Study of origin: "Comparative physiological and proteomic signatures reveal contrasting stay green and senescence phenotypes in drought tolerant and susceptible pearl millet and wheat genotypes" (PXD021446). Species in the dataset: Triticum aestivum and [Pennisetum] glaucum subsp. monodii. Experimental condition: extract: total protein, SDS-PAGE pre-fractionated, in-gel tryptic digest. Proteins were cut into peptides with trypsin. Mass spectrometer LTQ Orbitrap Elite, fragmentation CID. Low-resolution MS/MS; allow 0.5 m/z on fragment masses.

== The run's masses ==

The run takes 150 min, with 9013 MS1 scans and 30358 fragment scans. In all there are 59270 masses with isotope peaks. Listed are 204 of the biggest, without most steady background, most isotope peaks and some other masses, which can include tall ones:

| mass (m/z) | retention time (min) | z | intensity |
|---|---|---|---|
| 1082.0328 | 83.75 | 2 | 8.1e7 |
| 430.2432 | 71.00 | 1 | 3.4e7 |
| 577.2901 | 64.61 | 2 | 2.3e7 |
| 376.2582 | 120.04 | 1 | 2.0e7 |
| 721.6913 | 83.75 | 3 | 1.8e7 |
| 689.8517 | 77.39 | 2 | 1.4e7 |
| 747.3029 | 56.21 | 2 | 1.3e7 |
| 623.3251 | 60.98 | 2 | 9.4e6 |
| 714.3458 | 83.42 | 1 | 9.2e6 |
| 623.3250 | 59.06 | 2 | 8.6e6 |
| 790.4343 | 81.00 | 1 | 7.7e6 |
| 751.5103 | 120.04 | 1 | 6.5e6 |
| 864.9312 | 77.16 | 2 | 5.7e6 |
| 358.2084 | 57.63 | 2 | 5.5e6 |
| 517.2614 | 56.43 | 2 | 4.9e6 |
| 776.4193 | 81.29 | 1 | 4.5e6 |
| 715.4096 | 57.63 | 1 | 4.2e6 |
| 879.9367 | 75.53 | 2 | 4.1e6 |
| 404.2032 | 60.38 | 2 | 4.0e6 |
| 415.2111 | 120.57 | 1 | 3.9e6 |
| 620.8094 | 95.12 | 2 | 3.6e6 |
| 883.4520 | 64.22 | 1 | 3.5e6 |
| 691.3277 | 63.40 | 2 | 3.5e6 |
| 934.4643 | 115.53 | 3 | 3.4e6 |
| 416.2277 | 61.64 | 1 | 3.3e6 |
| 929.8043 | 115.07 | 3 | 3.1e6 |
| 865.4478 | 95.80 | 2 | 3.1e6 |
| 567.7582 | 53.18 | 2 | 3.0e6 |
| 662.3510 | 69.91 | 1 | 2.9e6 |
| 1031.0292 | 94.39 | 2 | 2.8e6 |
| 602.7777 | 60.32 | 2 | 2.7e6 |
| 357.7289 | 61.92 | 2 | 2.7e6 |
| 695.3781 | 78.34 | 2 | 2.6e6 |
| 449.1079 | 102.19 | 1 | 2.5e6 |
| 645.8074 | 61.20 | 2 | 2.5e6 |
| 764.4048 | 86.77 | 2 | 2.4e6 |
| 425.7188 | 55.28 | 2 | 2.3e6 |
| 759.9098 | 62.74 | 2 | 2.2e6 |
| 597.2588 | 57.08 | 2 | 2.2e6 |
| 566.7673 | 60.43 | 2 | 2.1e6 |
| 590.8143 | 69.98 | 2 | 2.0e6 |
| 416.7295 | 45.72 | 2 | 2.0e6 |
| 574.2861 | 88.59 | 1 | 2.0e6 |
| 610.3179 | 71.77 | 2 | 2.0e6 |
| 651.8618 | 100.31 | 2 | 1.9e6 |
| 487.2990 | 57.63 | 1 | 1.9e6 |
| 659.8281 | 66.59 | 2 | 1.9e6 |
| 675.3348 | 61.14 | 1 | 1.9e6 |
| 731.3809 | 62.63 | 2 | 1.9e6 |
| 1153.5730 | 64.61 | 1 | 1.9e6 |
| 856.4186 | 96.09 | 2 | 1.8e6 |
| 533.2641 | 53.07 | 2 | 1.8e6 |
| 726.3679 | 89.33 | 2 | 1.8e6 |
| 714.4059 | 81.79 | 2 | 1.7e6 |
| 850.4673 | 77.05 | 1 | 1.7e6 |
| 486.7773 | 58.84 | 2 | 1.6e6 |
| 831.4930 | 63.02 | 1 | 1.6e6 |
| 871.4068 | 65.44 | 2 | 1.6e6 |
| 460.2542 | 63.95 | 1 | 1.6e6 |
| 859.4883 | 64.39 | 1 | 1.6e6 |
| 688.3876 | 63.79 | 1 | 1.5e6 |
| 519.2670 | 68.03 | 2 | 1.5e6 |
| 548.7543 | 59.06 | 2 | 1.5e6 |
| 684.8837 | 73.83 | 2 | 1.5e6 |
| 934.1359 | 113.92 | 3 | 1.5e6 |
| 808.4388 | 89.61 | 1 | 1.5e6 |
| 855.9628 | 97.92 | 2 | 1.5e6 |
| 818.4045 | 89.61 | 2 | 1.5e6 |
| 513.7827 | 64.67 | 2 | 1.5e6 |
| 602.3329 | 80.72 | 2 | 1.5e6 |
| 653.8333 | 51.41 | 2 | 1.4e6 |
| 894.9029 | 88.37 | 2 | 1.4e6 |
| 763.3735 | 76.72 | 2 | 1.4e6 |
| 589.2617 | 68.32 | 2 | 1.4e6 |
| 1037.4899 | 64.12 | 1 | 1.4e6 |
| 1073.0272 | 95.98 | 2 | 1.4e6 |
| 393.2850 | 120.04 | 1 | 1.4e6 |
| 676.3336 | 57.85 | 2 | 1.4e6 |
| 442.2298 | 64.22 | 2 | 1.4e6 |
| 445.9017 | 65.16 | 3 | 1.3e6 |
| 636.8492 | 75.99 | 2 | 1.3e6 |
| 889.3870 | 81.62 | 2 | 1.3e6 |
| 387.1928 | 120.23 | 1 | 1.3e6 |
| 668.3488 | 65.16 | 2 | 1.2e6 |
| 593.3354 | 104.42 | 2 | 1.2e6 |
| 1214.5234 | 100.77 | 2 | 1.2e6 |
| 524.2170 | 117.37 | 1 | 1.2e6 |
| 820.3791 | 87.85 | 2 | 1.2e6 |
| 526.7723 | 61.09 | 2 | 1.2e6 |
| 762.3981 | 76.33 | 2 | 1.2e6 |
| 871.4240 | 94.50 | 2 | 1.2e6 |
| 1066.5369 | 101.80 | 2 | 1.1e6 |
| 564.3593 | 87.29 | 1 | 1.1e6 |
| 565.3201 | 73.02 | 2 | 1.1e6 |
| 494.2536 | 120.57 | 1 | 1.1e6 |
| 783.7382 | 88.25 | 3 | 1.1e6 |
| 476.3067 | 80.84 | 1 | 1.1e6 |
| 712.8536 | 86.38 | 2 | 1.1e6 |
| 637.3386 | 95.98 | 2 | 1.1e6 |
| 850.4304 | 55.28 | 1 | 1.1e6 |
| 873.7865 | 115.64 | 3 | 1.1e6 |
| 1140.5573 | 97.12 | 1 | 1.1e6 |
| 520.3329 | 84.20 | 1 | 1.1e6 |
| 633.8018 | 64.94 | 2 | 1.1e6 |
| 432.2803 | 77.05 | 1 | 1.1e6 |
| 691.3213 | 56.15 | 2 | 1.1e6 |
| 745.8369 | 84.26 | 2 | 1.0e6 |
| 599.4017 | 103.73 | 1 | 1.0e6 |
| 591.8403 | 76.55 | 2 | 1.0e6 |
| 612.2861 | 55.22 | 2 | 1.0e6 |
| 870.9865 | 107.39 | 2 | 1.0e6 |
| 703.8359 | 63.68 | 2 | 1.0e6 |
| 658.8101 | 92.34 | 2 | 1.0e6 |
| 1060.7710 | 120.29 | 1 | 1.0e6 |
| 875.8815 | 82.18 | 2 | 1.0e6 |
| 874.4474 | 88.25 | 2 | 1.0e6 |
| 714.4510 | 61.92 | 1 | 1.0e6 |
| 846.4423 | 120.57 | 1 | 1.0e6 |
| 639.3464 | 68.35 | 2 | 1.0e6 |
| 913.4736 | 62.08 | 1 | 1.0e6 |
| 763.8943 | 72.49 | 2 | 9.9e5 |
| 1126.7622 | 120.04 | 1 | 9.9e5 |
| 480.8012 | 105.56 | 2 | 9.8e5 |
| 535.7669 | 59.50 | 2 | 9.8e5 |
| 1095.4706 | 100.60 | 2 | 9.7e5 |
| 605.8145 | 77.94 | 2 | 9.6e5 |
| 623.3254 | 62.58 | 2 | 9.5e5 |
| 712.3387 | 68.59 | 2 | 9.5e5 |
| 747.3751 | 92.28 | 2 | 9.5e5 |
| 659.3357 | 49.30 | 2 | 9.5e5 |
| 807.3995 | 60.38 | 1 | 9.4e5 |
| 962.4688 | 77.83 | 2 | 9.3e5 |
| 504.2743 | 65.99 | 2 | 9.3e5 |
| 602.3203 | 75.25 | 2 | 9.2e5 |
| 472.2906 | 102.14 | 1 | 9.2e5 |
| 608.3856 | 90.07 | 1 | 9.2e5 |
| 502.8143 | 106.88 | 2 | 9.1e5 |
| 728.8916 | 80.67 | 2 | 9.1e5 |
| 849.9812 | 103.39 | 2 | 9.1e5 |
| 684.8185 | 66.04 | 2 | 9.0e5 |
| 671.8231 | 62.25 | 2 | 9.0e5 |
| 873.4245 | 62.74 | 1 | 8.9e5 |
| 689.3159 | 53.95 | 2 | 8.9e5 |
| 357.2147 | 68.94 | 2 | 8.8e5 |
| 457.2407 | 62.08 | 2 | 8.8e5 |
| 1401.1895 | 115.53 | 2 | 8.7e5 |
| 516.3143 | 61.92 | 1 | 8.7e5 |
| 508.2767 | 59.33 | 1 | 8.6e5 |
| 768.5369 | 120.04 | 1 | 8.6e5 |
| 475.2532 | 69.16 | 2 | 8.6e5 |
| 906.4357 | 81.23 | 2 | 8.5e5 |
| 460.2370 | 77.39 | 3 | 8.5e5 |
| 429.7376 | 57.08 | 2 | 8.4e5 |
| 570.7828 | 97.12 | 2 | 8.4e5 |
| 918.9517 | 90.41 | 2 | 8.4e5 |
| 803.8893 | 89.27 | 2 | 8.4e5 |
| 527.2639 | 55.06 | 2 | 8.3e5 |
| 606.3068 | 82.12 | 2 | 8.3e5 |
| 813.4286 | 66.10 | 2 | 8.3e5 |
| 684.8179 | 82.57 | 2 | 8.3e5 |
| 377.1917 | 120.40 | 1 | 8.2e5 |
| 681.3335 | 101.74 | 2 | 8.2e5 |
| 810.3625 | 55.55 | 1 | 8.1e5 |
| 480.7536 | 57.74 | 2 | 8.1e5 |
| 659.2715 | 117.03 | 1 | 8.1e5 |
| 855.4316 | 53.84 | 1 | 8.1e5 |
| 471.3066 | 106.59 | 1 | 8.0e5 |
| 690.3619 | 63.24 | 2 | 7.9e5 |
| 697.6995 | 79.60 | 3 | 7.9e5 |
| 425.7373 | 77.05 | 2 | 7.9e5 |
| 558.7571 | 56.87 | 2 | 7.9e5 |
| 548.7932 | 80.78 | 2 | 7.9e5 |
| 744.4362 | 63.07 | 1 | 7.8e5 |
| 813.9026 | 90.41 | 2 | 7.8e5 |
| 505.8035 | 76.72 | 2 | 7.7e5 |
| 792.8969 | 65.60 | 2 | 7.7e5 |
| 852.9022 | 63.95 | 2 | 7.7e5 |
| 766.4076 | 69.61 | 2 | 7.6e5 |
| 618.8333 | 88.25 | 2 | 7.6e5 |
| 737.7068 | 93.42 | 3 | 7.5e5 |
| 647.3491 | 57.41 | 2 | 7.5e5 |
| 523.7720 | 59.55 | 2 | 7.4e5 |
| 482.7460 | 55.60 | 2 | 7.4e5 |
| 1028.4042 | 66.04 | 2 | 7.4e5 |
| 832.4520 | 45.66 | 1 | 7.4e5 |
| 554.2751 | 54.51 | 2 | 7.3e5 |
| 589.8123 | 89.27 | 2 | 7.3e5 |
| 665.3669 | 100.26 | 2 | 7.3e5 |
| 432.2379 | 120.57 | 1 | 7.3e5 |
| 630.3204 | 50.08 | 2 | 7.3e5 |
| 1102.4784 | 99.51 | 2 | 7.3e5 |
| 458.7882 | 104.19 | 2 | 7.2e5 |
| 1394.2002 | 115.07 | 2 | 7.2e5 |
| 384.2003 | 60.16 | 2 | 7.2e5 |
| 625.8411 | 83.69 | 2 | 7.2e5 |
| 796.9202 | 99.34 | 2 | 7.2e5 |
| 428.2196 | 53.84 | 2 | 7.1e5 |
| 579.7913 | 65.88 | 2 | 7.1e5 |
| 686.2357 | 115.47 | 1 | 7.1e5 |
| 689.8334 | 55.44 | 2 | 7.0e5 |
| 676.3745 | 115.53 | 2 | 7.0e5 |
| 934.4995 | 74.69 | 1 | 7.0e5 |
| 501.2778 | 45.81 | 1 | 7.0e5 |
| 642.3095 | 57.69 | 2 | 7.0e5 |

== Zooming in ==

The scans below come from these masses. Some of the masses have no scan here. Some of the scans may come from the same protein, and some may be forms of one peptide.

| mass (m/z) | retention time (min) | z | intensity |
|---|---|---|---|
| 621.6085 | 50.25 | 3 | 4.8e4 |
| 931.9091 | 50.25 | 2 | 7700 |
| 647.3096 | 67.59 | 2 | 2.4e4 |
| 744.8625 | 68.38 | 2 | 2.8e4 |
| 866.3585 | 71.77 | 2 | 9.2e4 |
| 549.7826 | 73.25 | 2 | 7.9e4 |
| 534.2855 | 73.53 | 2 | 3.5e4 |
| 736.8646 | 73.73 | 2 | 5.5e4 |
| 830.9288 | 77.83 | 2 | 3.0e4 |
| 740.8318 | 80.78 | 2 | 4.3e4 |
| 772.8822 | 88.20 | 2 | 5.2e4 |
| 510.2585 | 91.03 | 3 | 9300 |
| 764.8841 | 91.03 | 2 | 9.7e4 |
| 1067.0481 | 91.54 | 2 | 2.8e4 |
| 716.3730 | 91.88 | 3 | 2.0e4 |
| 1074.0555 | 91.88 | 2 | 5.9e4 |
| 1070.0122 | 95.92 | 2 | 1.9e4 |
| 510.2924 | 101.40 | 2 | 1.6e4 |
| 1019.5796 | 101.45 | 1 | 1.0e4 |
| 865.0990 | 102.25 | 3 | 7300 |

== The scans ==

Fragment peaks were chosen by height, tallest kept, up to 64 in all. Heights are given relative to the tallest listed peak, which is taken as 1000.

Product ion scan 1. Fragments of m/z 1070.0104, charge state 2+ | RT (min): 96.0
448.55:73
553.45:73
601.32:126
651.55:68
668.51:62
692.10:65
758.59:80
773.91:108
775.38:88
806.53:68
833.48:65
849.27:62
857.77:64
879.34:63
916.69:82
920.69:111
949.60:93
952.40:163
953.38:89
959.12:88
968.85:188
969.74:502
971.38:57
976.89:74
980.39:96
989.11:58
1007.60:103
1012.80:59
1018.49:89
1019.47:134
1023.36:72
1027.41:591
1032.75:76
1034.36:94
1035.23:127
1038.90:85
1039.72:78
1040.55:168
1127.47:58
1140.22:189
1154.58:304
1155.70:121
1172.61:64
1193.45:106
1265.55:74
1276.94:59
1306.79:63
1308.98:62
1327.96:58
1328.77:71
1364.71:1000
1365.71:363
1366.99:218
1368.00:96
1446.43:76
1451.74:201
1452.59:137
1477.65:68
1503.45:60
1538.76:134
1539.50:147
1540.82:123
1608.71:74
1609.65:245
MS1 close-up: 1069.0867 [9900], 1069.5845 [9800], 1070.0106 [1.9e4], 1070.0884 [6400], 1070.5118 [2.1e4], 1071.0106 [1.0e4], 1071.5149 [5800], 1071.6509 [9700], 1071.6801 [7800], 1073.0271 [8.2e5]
Candidate peptides:
1. DVDSLASSPITTTSSYFYGK	90%
Source protein: glucan endo-1,3-beta-D-glucosidase (A0A3B6MRE2, Triticum aestivum)
What each peak is: 1364.71 y12, 1365.71 y12 isotope, 1154.58 y10, 1451.74 y13, 952.40 y8, 1452.59 y13 isotope, 1538.76 y14, 601.32 b6, 1155.70 y10 isotope, 953.38 y8 isotope, 775.38 b8, 833.48 y7-H2O

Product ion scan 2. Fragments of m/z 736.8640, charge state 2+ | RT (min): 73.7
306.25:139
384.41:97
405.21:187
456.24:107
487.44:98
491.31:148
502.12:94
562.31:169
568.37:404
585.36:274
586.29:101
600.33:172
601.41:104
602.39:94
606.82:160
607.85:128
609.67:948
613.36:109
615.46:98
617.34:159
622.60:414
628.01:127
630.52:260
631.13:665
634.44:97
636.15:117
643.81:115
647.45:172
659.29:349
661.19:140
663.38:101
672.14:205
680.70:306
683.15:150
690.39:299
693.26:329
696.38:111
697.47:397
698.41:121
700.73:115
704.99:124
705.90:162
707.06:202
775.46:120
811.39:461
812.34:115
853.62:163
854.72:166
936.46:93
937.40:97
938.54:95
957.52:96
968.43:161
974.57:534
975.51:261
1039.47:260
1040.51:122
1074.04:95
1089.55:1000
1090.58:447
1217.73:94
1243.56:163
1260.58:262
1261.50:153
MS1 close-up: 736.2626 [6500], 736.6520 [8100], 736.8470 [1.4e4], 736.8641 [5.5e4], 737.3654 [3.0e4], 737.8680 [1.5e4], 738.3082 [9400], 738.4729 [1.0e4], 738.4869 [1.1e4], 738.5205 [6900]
Candidate peptides:
1. IVK[Carbamyl]DYNEYVMR	80%
2. [Carbamyl]-IVKDYNEYVMR	10%
Same sequence; the site is what is uncertain.
Source protein: choline-phosphate cytidylyltransferase (CFC21_082956, A0A9R1I7H9, Triticum aestivum)
What each peak is, taking the likeliest candidate: 1089.55 y8, 631.13 y9++, 974.57 y7, 811.39 y6, 1090.58 y8 isotope, 568.37 y4, 697.47 y5, 680.70 y10++, 1260.58 y9, 975.51 y7 isotope, 405.21 y3, 1261.50 y9 isotope, 306.25 y2, 698.41 y5 isotope, 812.34 y6 isotope, 384.41 b3, 957.52 y7-NH3

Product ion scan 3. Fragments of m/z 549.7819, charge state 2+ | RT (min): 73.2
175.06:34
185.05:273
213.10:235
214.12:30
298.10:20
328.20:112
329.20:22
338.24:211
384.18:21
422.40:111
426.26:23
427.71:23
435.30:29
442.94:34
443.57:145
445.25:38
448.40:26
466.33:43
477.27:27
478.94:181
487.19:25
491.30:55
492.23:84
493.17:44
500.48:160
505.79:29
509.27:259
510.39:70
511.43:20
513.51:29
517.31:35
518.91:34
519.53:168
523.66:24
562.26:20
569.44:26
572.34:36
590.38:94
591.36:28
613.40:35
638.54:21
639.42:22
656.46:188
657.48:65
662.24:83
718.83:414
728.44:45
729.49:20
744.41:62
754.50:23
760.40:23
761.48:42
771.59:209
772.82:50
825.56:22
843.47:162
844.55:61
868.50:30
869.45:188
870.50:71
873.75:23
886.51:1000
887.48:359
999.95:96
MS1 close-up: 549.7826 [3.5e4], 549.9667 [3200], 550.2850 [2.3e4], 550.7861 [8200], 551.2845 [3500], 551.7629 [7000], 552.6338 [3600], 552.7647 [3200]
Candidate peptides:
1. VLDDFK[Carbamyl]YR	90%
Source protein: glucan endo-1,3-beta-D-glucosidase (A0A3B6MRE2, Triticum aestivum)
What each peak is: 886.51 y6, 887.48 y6 isotope, 185.05 a2, 509.27 y3, 213.10 b2, 338.24 y2, 771.59 y5, 869.45 y6-NH3, 656.46 y4, 500.48 y7++, 328.20 b3, 590.38 b5, 870.50 y6-NH3 isotope, 510.39 y3 isotope, 657.48 y4 isotope, 744.41 b6-NH3, 761.48 b6, 572.34 b5-H2O, 175.06 y1, 868.50 y6-H2O, 591.36 b5 isotope, 754.50 y5-NH3, 639.42 y4-NH3

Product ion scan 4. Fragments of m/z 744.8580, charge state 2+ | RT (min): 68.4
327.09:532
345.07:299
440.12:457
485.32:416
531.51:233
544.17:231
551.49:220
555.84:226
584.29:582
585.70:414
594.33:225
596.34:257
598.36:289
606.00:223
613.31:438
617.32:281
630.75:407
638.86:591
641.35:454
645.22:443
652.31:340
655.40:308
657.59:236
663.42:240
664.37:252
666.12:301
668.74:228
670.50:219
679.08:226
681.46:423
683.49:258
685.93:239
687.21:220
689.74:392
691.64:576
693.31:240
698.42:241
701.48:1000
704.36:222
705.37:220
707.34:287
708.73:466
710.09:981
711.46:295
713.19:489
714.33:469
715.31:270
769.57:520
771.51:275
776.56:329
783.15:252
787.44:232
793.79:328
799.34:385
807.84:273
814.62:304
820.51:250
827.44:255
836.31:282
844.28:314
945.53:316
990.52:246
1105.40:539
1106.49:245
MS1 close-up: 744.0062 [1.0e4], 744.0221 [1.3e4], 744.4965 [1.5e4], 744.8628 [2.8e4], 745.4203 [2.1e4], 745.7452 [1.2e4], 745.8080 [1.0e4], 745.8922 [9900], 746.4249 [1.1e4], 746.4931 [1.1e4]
Candidate peptides:
1. IVK[Carbamyl]DYNEYVM[Oxidation]R	65%
2. [Carbamyl]-IVKDYNEYVM[Oxidation]R	20%
Same sequence; the site is what is uncertain.
Source protein: choline-phosphate cytidylyltransferase (CFC21_082956, A0A9R1I7H9, Triticum aestivum)
What each peak is, taking the likeliest candidate: 638.86 y9++, 584.29 y4, 1105.40 y8, 713.19 y5, 776.56 b6, 827.44 y6, 990.52 y7, 1106.49 y8 isotope

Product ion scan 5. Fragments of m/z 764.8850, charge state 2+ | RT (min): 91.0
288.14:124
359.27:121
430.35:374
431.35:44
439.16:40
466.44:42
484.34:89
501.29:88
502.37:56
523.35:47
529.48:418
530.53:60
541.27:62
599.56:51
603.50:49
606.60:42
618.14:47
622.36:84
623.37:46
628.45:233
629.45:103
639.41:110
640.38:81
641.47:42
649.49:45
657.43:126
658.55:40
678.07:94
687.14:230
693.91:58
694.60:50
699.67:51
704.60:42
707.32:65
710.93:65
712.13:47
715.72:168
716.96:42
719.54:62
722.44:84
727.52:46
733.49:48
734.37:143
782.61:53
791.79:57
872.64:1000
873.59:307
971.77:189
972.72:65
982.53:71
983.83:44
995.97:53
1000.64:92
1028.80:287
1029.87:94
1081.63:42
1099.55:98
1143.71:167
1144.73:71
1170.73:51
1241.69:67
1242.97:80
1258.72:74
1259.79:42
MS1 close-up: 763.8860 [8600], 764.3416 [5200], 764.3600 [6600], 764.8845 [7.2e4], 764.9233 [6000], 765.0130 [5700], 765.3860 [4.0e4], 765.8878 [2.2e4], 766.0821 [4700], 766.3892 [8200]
Candidate peptides:
1. GVNDDGVDEVVAALR	99%
Source protein: glucan endo-1,3-beta-D-glucosidase (A0A3B6MRE2, Triticum aestivum)
What each peak is: 872.64 y8, 529.48 y5, 430.35 y4, 873.59 y8 isotope, 1028.80 y10, 628.45 y6, 687.14 y13++, 971.77 y9, 1143.71 y11, 657.43 b7, 288.14 y2, 359.27 y3, 639.41 b7-H2O, 629.45 y6 isotope, 1099.55 b11, 1029.87 y10 isotope, 678.07 y13-H2O++, 1000.64 b10, 484.34 b5-NH3, 501.29 b5, 1258.72 y12, 982.53 b10-H2O, 1144.73 y11 isotope, 972.72 y9 isotope, 541.27 b6-NH3, 530.53 y5 isotope, 1170.73 b12, 431.35 y4 isotope, 1081.63 b11-H2O, 1259.79 y12 isotope, 658.55 b7 isotope

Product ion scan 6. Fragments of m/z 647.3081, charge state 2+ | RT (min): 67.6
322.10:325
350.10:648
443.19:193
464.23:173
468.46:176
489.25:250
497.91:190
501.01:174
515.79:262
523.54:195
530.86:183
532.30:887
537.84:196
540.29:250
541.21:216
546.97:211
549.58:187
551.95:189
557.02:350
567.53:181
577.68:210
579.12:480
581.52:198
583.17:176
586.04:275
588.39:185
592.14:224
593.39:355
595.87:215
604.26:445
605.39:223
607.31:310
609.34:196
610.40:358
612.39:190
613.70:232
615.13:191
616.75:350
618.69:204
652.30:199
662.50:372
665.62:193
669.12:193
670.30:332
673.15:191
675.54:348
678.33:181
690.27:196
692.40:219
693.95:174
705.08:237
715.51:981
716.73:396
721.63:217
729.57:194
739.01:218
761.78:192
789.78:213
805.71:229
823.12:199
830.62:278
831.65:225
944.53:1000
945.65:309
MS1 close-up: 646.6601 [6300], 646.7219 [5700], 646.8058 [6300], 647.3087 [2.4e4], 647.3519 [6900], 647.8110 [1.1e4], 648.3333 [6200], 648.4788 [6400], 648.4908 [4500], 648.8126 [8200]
Candidate peptides:
1. YWNDPETLQK	90%
Source protein: STI1/HOP DP domain-containing protein (LOC123166123, A0A3B6SG63, Triticum aestivum)
What each peak is: 944.53 y8, 715.51 y6, 350.10 b2, 579.12 b4, 322.10 a2, 945.65 y8 isotope, 830.62 y7, 489.25 y4, 464.23 b3

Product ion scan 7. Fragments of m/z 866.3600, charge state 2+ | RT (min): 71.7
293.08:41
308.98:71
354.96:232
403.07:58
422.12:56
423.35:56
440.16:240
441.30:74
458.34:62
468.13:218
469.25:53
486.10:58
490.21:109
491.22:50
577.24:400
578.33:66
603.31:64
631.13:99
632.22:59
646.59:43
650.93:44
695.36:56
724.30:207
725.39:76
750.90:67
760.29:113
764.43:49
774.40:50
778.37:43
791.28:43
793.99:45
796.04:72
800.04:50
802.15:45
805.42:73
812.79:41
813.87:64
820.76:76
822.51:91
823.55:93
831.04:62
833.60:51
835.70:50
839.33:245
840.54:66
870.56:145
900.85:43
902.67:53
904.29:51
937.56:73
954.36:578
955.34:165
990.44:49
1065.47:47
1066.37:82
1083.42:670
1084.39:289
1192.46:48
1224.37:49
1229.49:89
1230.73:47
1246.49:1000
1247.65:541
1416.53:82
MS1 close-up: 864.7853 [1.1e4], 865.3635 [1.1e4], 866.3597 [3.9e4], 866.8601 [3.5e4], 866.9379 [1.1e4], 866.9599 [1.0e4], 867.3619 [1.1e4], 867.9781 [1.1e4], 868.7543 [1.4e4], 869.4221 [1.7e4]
Candidate peptides:
1. EGEGIYEDDFSSNNR	99%
Source protein: glucan endo-1,3-beta-D-glucosidase (A0A3B6MRE2, Triticum aestivum)
What each peak is: 1246.49 y10, 1083.42 y9, 954.36 y8, 1247.65 y10 isotope, 577.24 y5, 1084.39 y9 isotope, 839.33 y7, 354.96 b4-H2O, 468.13 b5-H2O, 724.30 y6, 955.34 y8 isotope, 760.29 b7-H2O, 490.21 y4, 631.13 b6-H2O, 1229.49 y10-NH3, 1066.37 y9-NH3, 1416.53 y12, 725.39 y6 isotope, 578.33 y5 isotope, 458.34 a5, 403.07 y3, 486.10 b5, 469.25 b5-H2O isotope, 1224.37 b11-H2O, 990.44 b9-H2O, 1065.47 y9-H2O, 778.37 b7

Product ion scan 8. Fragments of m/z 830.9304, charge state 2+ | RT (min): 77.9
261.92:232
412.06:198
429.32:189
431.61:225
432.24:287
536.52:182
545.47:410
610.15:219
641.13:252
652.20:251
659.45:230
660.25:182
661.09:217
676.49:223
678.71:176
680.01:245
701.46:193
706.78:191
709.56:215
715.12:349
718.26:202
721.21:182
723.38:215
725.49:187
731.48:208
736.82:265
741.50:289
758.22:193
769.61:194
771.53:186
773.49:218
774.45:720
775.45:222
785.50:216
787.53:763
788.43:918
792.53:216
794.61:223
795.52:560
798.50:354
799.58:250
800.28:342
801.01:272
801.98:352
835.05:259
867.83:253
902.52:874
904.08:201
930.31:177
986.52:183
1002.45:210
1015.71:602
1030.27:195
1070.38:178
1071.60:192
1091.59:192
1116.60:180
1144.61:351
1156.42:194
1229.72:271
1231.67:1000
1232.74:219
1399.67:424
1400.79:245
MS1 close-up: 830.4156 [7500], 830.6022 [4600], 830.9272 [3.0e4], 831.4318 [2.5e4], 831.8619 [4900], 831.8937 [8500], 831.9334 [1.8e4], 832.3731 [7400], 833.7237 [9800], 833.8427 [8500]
Candidate peptides:
1. TAASVSELQDNLGISR	99%
Source protein: Reticulon-like protein (LOC123122193, A0A3B6MV04, Triticum aestivum)
What each peak is: 1231.67 y11, 902.52 y8, 774.45 y7, 1015.71 y9, 1399.67 b14, 545.47 y5, 1144.61 y10, 741.50 b8-H2O, 432.24 y4, 1229.72 b12, 1400.79 b14 isotope, 659.45 y6, 775.45 y7 isotope, 1232.74 y11 isotope, 709.56 y13++, 1002.45 b10, 1116.60 b11

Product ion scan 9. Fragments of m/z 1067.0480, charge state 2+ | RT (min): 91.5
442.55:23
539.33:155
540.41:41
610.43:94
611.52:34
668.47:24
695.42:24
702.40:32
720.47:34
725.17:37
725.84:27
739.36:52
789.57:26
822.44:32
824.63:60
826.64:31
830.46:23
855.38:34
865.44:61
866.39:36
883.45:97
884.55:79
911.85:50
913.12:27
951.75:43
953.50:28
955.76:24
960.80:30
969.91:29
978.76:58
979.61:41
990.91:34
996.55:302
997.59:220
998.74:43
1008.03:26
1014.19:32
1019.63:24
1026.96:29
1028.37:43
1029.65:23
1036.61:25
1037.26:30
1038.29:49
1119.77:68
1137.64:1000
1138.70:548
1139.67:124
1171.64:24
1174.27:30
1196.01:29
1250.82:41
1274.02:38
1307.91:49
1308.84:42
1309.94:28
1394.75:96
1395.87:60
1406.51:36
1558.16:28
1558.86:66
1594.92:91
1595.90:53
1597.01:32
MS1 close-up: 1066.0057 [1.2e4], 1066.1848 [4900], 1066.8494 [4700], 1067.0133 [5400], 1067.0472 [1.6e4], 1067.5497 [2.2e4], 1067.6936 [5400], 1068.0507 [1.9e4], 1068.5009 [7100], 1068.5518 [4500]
Candidate peptides:
1. AIDYLYSGIPESVDAPPVAR	99%
Source protein: Ubiquitin receptor RAD23 (LOC123149972, A0A3B6RGD2, Triticum aestivum)
What each peak is: 1137.64 y11, 1138.70 y11 isotope, 996.55 b9, 997.59 b9 isotope, 539.33 y5, 883.45 b8, 1394.75 y14, 610.43 y6, 1594.92 b15, 865.44 b8-H2O, 824.63 y8, 1395.87 y14 isotope, 1595.90 b15 isotope, 739.36 b6, 1250.82 y12, 540.41 y5 isotope, 866.39 b8-H2O isotope, 855.38 a8, 611.52 y6 isotope

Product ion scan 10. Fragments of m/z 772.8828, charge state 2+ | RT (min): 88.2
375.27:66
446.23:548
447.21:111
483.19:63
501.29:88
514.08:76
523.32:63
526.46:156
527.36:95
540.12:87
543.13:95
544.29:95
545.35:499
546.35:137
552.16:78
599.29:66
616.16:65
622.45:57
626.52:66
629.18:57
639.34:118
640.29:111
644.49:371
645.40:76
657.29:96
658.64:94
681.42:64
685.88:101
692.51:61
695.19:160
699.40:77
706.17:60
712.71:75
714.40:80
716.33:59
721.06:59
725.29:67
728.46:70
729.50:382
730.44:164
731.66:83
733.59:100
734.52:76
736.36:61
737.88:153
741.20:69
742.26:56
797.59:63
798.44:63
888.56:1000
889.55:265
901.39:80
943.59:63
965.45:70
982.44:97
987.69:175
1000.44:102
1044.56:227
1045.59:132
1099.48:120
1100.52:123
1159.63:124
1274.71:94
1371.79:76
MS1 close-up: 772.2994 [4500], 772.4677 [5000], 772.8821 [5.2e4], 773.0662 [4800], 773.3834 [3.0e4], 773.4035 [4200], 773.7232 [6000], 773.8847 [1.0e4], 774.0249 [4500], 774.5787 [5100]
Candidate peptides:
1. GVNDDGVDEVVSALR	99%
Source protein: a variant or close relative of glucan endo-1,3-beta-D-glucosidase (A0A3B6MRE2, Triticum aestivum)
What each peak is: 888.56 y8, 446.23 y4, 545.35 y5, 644.49 y6, 889.55 y8 isotope, 1044.56 y10, 987.69 y9, 695.19 y13++, 546.35 y5 isotope, 1045.59 y10 isotope, 1159.63 y11, 1099.48 b11, 639.34 b7-H2O, 447.21 y4 isotope, 1000.44 b10, 982.44 b10-H2O, 657.29 b7, 1274.71 y12, 501.29 b5, 540.12 b6-H2O, 901.39 b9, 645.40 y6 isotope, 483.19 b5-H2O

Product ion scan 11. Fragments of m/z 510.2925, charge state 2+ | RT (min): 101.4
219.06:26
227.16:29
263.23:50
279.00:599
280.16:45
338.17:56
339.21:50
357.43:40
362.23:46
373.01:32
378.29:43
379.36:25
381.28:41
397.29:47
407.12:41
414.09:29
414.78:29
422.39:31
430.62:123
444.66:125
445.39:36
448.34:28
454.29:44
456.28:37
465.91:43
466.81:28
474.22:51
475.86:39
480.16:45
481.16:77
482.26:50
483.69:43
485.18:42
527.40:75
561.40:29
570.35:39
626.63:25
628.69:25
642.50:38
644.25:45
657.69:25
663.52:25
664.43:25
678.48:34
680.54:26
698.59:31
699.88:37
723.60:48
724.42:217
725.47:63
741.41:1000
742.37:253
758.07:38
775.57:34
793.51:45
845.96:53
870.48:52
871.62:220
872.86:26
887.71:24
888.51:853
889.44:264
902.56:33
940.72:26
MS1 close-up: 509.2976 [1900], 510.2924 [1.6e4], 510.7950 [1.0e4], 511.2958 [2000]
Candidate peptides:
1. LLEK[Carbamyl]DVFL	90%
Source protein: STI1/HOP DP domain-containing protein (LOC123166123, A0A3B6SG63, Triticum aestivum)
What each peak is: 741.41 b6, 888.51 b7, 279.00 y2, 889.44 b7 isotope, 742.37 b6 isotope, 871.62 b7-NH3, 724.42 b6-NH3, 444.66 b7++ or y7-H2O++, 527.40 b4, 725.47 b6-NH3 isotope, 338.17 b3-H2O, 870.48 b7-H2O, 793.51 y6, 378.29 y3, 642.50 b5, 227.16 b2, 664.43 y5

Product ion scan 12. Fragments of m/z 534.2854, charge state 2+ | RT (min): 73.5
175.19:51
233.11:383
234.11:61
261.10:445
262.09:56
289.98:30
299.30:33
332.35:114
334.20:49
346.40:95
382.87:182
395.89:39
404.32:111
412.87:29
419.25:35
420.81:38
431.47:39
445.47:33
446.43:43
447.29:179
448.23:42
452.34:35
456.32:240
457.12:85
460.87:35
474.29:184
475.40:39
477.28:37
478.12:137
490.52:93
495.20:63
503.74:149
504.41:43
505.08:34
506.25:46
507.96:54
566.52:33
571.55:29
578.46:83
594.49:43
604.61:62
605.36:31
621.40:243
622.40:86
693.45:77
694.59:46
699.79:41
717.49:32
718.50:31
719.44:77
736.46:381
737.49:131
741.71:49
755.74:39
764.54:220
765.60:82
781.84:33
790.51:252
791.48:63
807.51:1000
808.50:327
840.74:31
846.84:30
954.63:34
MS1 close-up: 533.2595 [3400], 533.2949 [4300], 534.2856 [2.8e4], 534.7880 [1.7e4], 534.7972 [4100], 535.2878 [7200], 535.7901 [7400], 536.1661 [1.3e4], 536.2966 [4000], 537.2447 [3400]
Candidate peptides:
1. LFADFQK[Carbamyl]R	90%
Source protein: Aspartate aminotransferase (CFC21_090879, A0A9R1MSF1, Triticum aestivum)
What each peak is: 807.51 y6, 261.10 b2, 233.11 a2, 736.46 y5, 808.50 y6 isotope, 790.51 y6-NH3, 621.40 y4, 456.32 y3-H2O, 474.29 y3, 447.29 b4, 478.12 y7++, 737.49 y5 isotope, 332.35 b3, 404.32 y6++, 346.40 y2, 622.40 y4 isotope, 719.44 y5-NH3, 791.48 y6-NH3 isotope, 175.19 y1, 594.49 b5, 448.23 b4 isotope, 475.40 y3 isotope, 419.25 a4, 954.63 y7

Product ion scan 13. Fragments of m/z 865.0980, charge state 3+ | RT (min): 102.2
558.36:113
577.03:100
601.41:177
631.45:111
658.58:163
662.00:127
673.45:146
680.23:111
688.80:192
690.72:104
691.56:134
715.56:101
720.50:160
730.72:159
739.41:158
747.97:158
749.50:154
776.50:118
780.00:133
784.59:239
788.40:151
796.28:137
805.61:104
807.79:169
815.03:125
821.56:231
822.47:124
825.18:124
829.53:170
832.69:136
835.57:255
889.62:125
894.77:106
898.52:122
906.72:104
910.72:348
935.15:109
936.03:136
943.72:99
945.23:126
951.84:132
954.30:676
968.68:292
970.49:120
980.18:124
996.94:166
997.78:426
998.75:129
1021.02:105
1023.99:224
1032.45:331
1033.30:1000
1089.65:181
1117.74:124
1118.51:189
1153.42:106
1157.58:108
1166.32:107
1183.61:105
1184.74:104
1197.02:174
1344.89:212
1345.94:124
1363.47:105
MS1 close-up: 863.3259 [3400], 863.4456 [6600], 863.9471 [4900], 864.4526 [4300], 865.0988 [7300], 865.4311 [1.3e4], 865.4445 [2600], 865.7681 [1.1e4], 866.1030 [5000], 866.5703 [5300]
Candidate peptides:
1. DVDSLASSPITTTSSYFYGK[Carbamyl]AIAR	35%
Source protein: glucan endo-1,3-beta-D-glucosidase (A0A3B6MRE2, Triticum aestivum), if the peptide is right
What each peak is: 1032.45 y19++, 968.68 y8, 821.56 y7, 601.41 b6 or y5, 658.58 y6, 822.47 y7 isotope

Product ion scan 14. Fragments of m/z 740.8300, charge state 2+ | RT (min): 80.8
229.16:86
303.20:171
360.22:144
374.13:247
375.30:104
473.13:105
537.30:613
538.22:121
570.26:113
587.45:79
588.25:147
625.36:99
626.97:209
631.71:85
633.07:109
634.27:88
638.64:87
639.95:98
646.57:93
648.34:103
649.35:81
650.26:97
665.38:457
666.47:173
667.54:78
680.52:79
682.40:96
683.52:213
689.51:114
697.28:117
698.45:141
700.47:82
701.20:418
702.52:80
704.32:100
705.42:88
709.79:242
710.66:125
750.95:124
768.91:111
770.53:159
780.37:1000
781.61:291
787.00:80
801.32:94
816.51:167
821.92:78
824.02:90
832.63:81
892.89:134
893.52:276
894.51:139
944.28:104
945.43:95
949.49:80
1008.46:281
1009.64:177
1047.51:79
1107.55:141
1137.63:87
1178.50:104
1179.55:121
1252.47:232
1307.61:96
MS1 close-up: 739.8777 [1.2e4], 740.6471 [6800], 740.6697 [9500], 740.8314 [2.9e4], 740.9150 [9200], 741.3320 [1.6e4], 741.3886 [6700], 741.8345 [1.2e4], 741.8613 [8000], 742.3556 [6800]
Candidate peptides:
1. DIDEDLDQYAQR	99%
Source protein: SUMO-activating enzyme subunit (CFC21_022684, A0A9R1ED02, Triticum aestivum)
What each peak is: 780.37 y6, 537.30 y4, 665.38 y5, 701.20 b6, 1008.46 y8, 893.52 y7, 374.13 y3, 1252.47 y10, 683.52 y11++, 626.97 y10++, 1009.64 y8 isotope, 666.47 y5 isotope, 303.20 y2, 588.25 b5, 1107.55 b9, 894.51 y7 isotope, 538.22 y4 isotope, 570.26 b5-H2O, 473.13 b4, 1178.50 b10, 944.28 b8, 648.34 y5-NH3, 1137.63 y9, 229.16 b2

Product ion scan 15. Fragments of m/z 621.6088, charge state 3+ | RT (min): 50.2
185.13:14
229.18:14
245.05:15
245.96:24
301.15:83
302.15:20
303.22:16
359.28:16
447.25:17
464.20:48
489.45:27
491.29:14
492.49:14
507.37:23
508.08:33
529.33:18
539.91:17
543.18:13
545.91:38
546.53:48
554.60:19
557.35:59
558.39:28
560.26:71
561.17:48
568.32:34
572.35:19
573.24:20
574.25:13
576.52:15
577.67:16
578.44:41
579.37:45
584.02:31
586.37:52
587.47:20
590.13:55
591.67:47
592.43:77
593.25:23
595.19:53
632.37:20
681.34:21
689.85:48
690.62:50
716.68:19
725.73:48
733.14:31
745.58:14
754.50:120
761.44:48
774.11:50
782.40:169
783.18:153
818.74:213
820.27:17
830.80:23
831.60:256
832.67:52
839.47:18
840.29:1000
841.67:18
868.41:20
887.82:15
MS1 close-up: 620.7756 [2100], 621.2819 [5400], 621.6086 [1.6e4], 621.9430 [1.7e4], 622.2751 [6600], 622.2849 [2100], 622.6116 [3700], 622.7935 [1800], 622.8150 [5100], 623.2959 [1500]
Candidate peptides:
1. ALDGGADK[Carbamyl]DEEDSEGRR	85%
Source protein: STI1/HOP DP domain-containing protein (LOC123166123, A0A3B6SG63, Triticum aestivum)
What each peak is: 840.29 y15++, 782.40 y14++, 586.37 y5-H2O, 689.85 y11++, 489.45 y8++, 587.47 y5-H2O isotope, 632.37 y10++

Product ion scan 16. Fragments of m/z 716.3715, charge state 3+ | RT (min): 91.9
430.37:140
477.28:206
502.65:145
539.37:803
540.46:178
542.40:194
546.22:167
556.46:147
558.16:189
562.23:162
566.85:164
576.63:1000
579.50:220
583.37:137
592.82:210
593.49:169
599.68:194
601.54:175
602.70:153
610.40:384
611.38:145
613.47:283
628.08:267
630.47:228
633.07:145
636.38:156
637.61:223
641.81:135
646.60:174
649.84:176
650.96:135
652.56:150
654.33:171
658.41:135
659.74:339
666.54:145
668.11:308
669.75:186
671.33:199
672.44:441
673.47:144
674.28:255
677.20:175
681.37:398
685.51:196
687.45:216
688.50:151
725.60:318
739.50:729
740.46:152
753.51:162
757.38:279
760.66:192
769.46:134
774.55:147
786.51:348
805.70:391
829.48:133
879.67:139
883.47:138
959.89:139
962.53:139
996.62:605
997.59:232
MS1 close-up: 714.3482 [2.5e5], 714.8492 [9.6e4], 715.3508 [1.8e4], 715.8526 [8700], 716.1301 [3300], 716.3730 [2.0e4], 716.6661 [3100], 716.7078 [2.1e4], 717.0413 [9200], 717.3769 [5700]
Candidate peptides:
1. AIDYLYSGIPESVEAPPVAR	90%
Source protein: a variant or close relative of Ubiquitin receptor RAD23 (LOC123149972, A0A3B6RGD2, Triticum aestivum)
What each peak is: 576.63 y11++, 539.37 y5, 739.50 y7 or b6, 996.62 b9, 610.40 y6, 786.51 y15++, 997.59 b9 isotope, 540.46 y5 isotope, 611.38 y6 isotope, 633.07 y12++, 883.47 b8, 769.46 b14++

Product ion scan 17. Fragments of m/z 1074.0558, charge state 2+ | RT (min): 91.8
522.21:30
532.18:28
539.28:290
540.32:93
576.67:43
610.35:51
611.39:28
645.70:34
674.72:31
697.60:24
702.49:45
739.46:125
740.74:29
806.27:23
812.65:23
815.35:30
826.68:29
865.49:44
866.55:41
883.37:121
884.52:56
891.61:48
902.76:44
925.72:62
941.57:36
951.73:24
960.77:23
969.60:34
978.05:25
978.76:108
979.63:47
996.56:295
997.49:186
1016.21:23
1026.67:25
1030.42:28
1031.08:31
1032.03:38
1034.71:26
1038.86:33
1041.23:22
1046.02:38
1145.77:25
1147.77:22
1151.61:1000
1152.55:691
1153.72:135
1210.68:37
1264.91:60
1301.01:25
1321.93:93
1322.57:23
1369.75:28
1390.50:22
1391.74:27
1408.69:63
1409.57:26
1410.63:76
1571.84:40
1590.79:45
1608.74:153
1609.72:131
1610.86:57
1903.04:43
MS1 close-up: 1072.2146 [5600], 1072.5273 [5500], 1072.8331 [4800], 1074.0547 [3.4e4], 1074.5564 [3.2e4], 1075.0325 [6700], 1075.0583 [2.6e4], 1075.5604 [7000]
The same neutral mass as scan 16, in a different charge state and at about the same time. Shared peaks include scan 16's b8, b9, y5 and y6.
Candidate peptides:
1. AIDYLYSGIPESVEAPPVAR	99%
Source protein: a variant or close relative of Ubiquitin receptor RAD23 (LOC123149972, A0A3B6RGD2, Triticum aestivum)
What each peak is: 1151.61 y11, 1152.55 y11 isotope, 996.56 b9, 539.28 y5, 997.49 b9 isotope, 1608.74 b15, 1609.72 b15 isotope, 739.46 y7 or b6, 883.37 b8, 540.32 y5 isotope, 1321.93 y13, 884.52 b8 isotope, 610.35 y6, 1590.79 b15-H2O, 865.49 b8-H2O, 1571.84 y15, 522.21 y5-NH3

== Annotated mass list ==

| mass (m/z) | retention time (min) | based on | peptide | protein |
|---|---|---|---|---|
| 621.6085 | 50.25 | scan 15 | ALDGGADK[Carbamyl]DEEDSEGRR | STI1/HOP DP domain-containing protein (A0A3B6SG63) |
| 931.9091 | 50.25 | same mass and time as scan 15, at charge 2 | ALDGGADK[Carbamyl]DEEDSEGRR | STI1/HOP DP domain-containing protein (A0A3B6SG63) |
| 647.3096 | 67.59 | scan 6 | YWNDPETLQK | STI1/HOP DP domain-containing protein (A0A3B6SG63) |
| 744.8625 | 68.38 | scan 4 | IVK[Carbamyl]DYNEYVM[Oxidation]R (site uncertain) | choline-phosphate cytidylyltransferase (A0A9R1I7H9) |
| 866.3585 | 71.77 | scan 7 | EGEGIYEDDFSSNNR | glucan endo-1,3-beta-D-glucosidase (A0A3B6MRE2) |
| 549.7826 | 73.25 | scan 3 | VLDDFK[Carbamyl]YR | glucan endo-1,3-beta-D-glucosidase (A0A3B6MRE2) |
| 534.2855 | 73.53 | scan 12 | LFADFQK[Carbamyl]R | Aspartate aminotransferase (A0A9R1MSF1) |
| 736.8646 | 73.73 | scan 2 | IVK[Carbamyl]DYNEYVMR (site uncertain) | choline-phosphate cytidylyltransferase (A0A9R1I7H9) |
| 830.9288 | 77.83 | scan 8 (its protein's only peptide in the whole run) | TAASVSELQDNLGISR | Reticulon-like protein (A0A3B6MV04) (rests on one peptide) |
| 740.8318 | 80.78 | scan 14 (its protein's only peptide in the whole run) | DIDEDLDQYAQR | SUMO-activating enzyme subunit (A0A9R1ED02) (rests on one peptide) |
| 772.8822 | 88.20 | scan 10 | GVNDDGVDEVVSALR | a variant or close relative of glucan endo-1,3-beta-D-glucosidase (A0A3B6MRE2) |
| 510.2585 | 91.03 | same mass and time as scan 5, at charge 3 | GVNDDGVDEVVAALR | glucan endo-1,3-beta-D-glucosidase (A0A3B6MRE2) |
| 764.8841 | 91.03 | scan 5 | GVNDDGVDEVVAALR | glucan endo-1,3-beta-D-glucosidase (A0A3B6MRE2) |
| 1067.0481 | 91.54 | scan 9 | AIDYLYSGIPESVDAPPVAR | Ubiquitin receptor RAD23 (A0A3B6RGD2) |
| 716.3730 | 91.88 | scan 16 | AIDYLYSGIPESVEAPPVAR | a variant or close relative of Ubiquitin receptor RAD23 (A0A3B6RGD2) |
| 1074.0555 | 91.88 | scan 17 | AIDYLYSGIPESVEAPPVAR | a variant or close relative of Ubiquitin receptor RAD23 (A0A3B6RGD2) |
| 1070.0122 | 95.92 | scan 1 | DVDSLASSPITTTSSYFYGK | glucan endo-1,3-beta-D-glucosidase (A0A3B6MRE2) |
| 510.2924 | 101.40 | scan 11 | LLEK[Carbamyl]DVFL | STI1/HOP DP domain-containing protein (A0A3B6SG63) |
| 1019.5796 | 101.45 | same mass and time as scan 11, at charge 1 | LLEK[Carbamyl]DVFL | STI1/HOP DP domain-containing protein (A0A3B6SG63) |
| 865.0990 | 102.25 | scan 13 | DVDSLASSPITTTSSYFYGK[Carbamyl]AIAR (only a guess) | glucan endo-1,3-beta-D-glucosidase (A0A3B6MRE2), if the peptide is right |

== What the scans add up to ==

- Scans 1, 3, 5, 7 and 10: 5 peptides of glucan endo-1,3-beta-D-glucosidase (A0A3B6MRE2, Triticum aestivum) or of its close relatives. Scan 13 may belong here too.
- Scans 6, 11 and 15: 3 peptides of STI1/HOP DP domain-containing protein (LOC123166123, A0A3B6SG63, Triticum aestivum). These scans cover residues 173-182, 234-250 and 332-339 of its 339 residues.
- Scans 9, 16 and 17: 2 peptides of Ubiquitin receptor RAD23 (LOC123149972, A0A3B6RGD2, Triticum aestivum) or of its close relatives.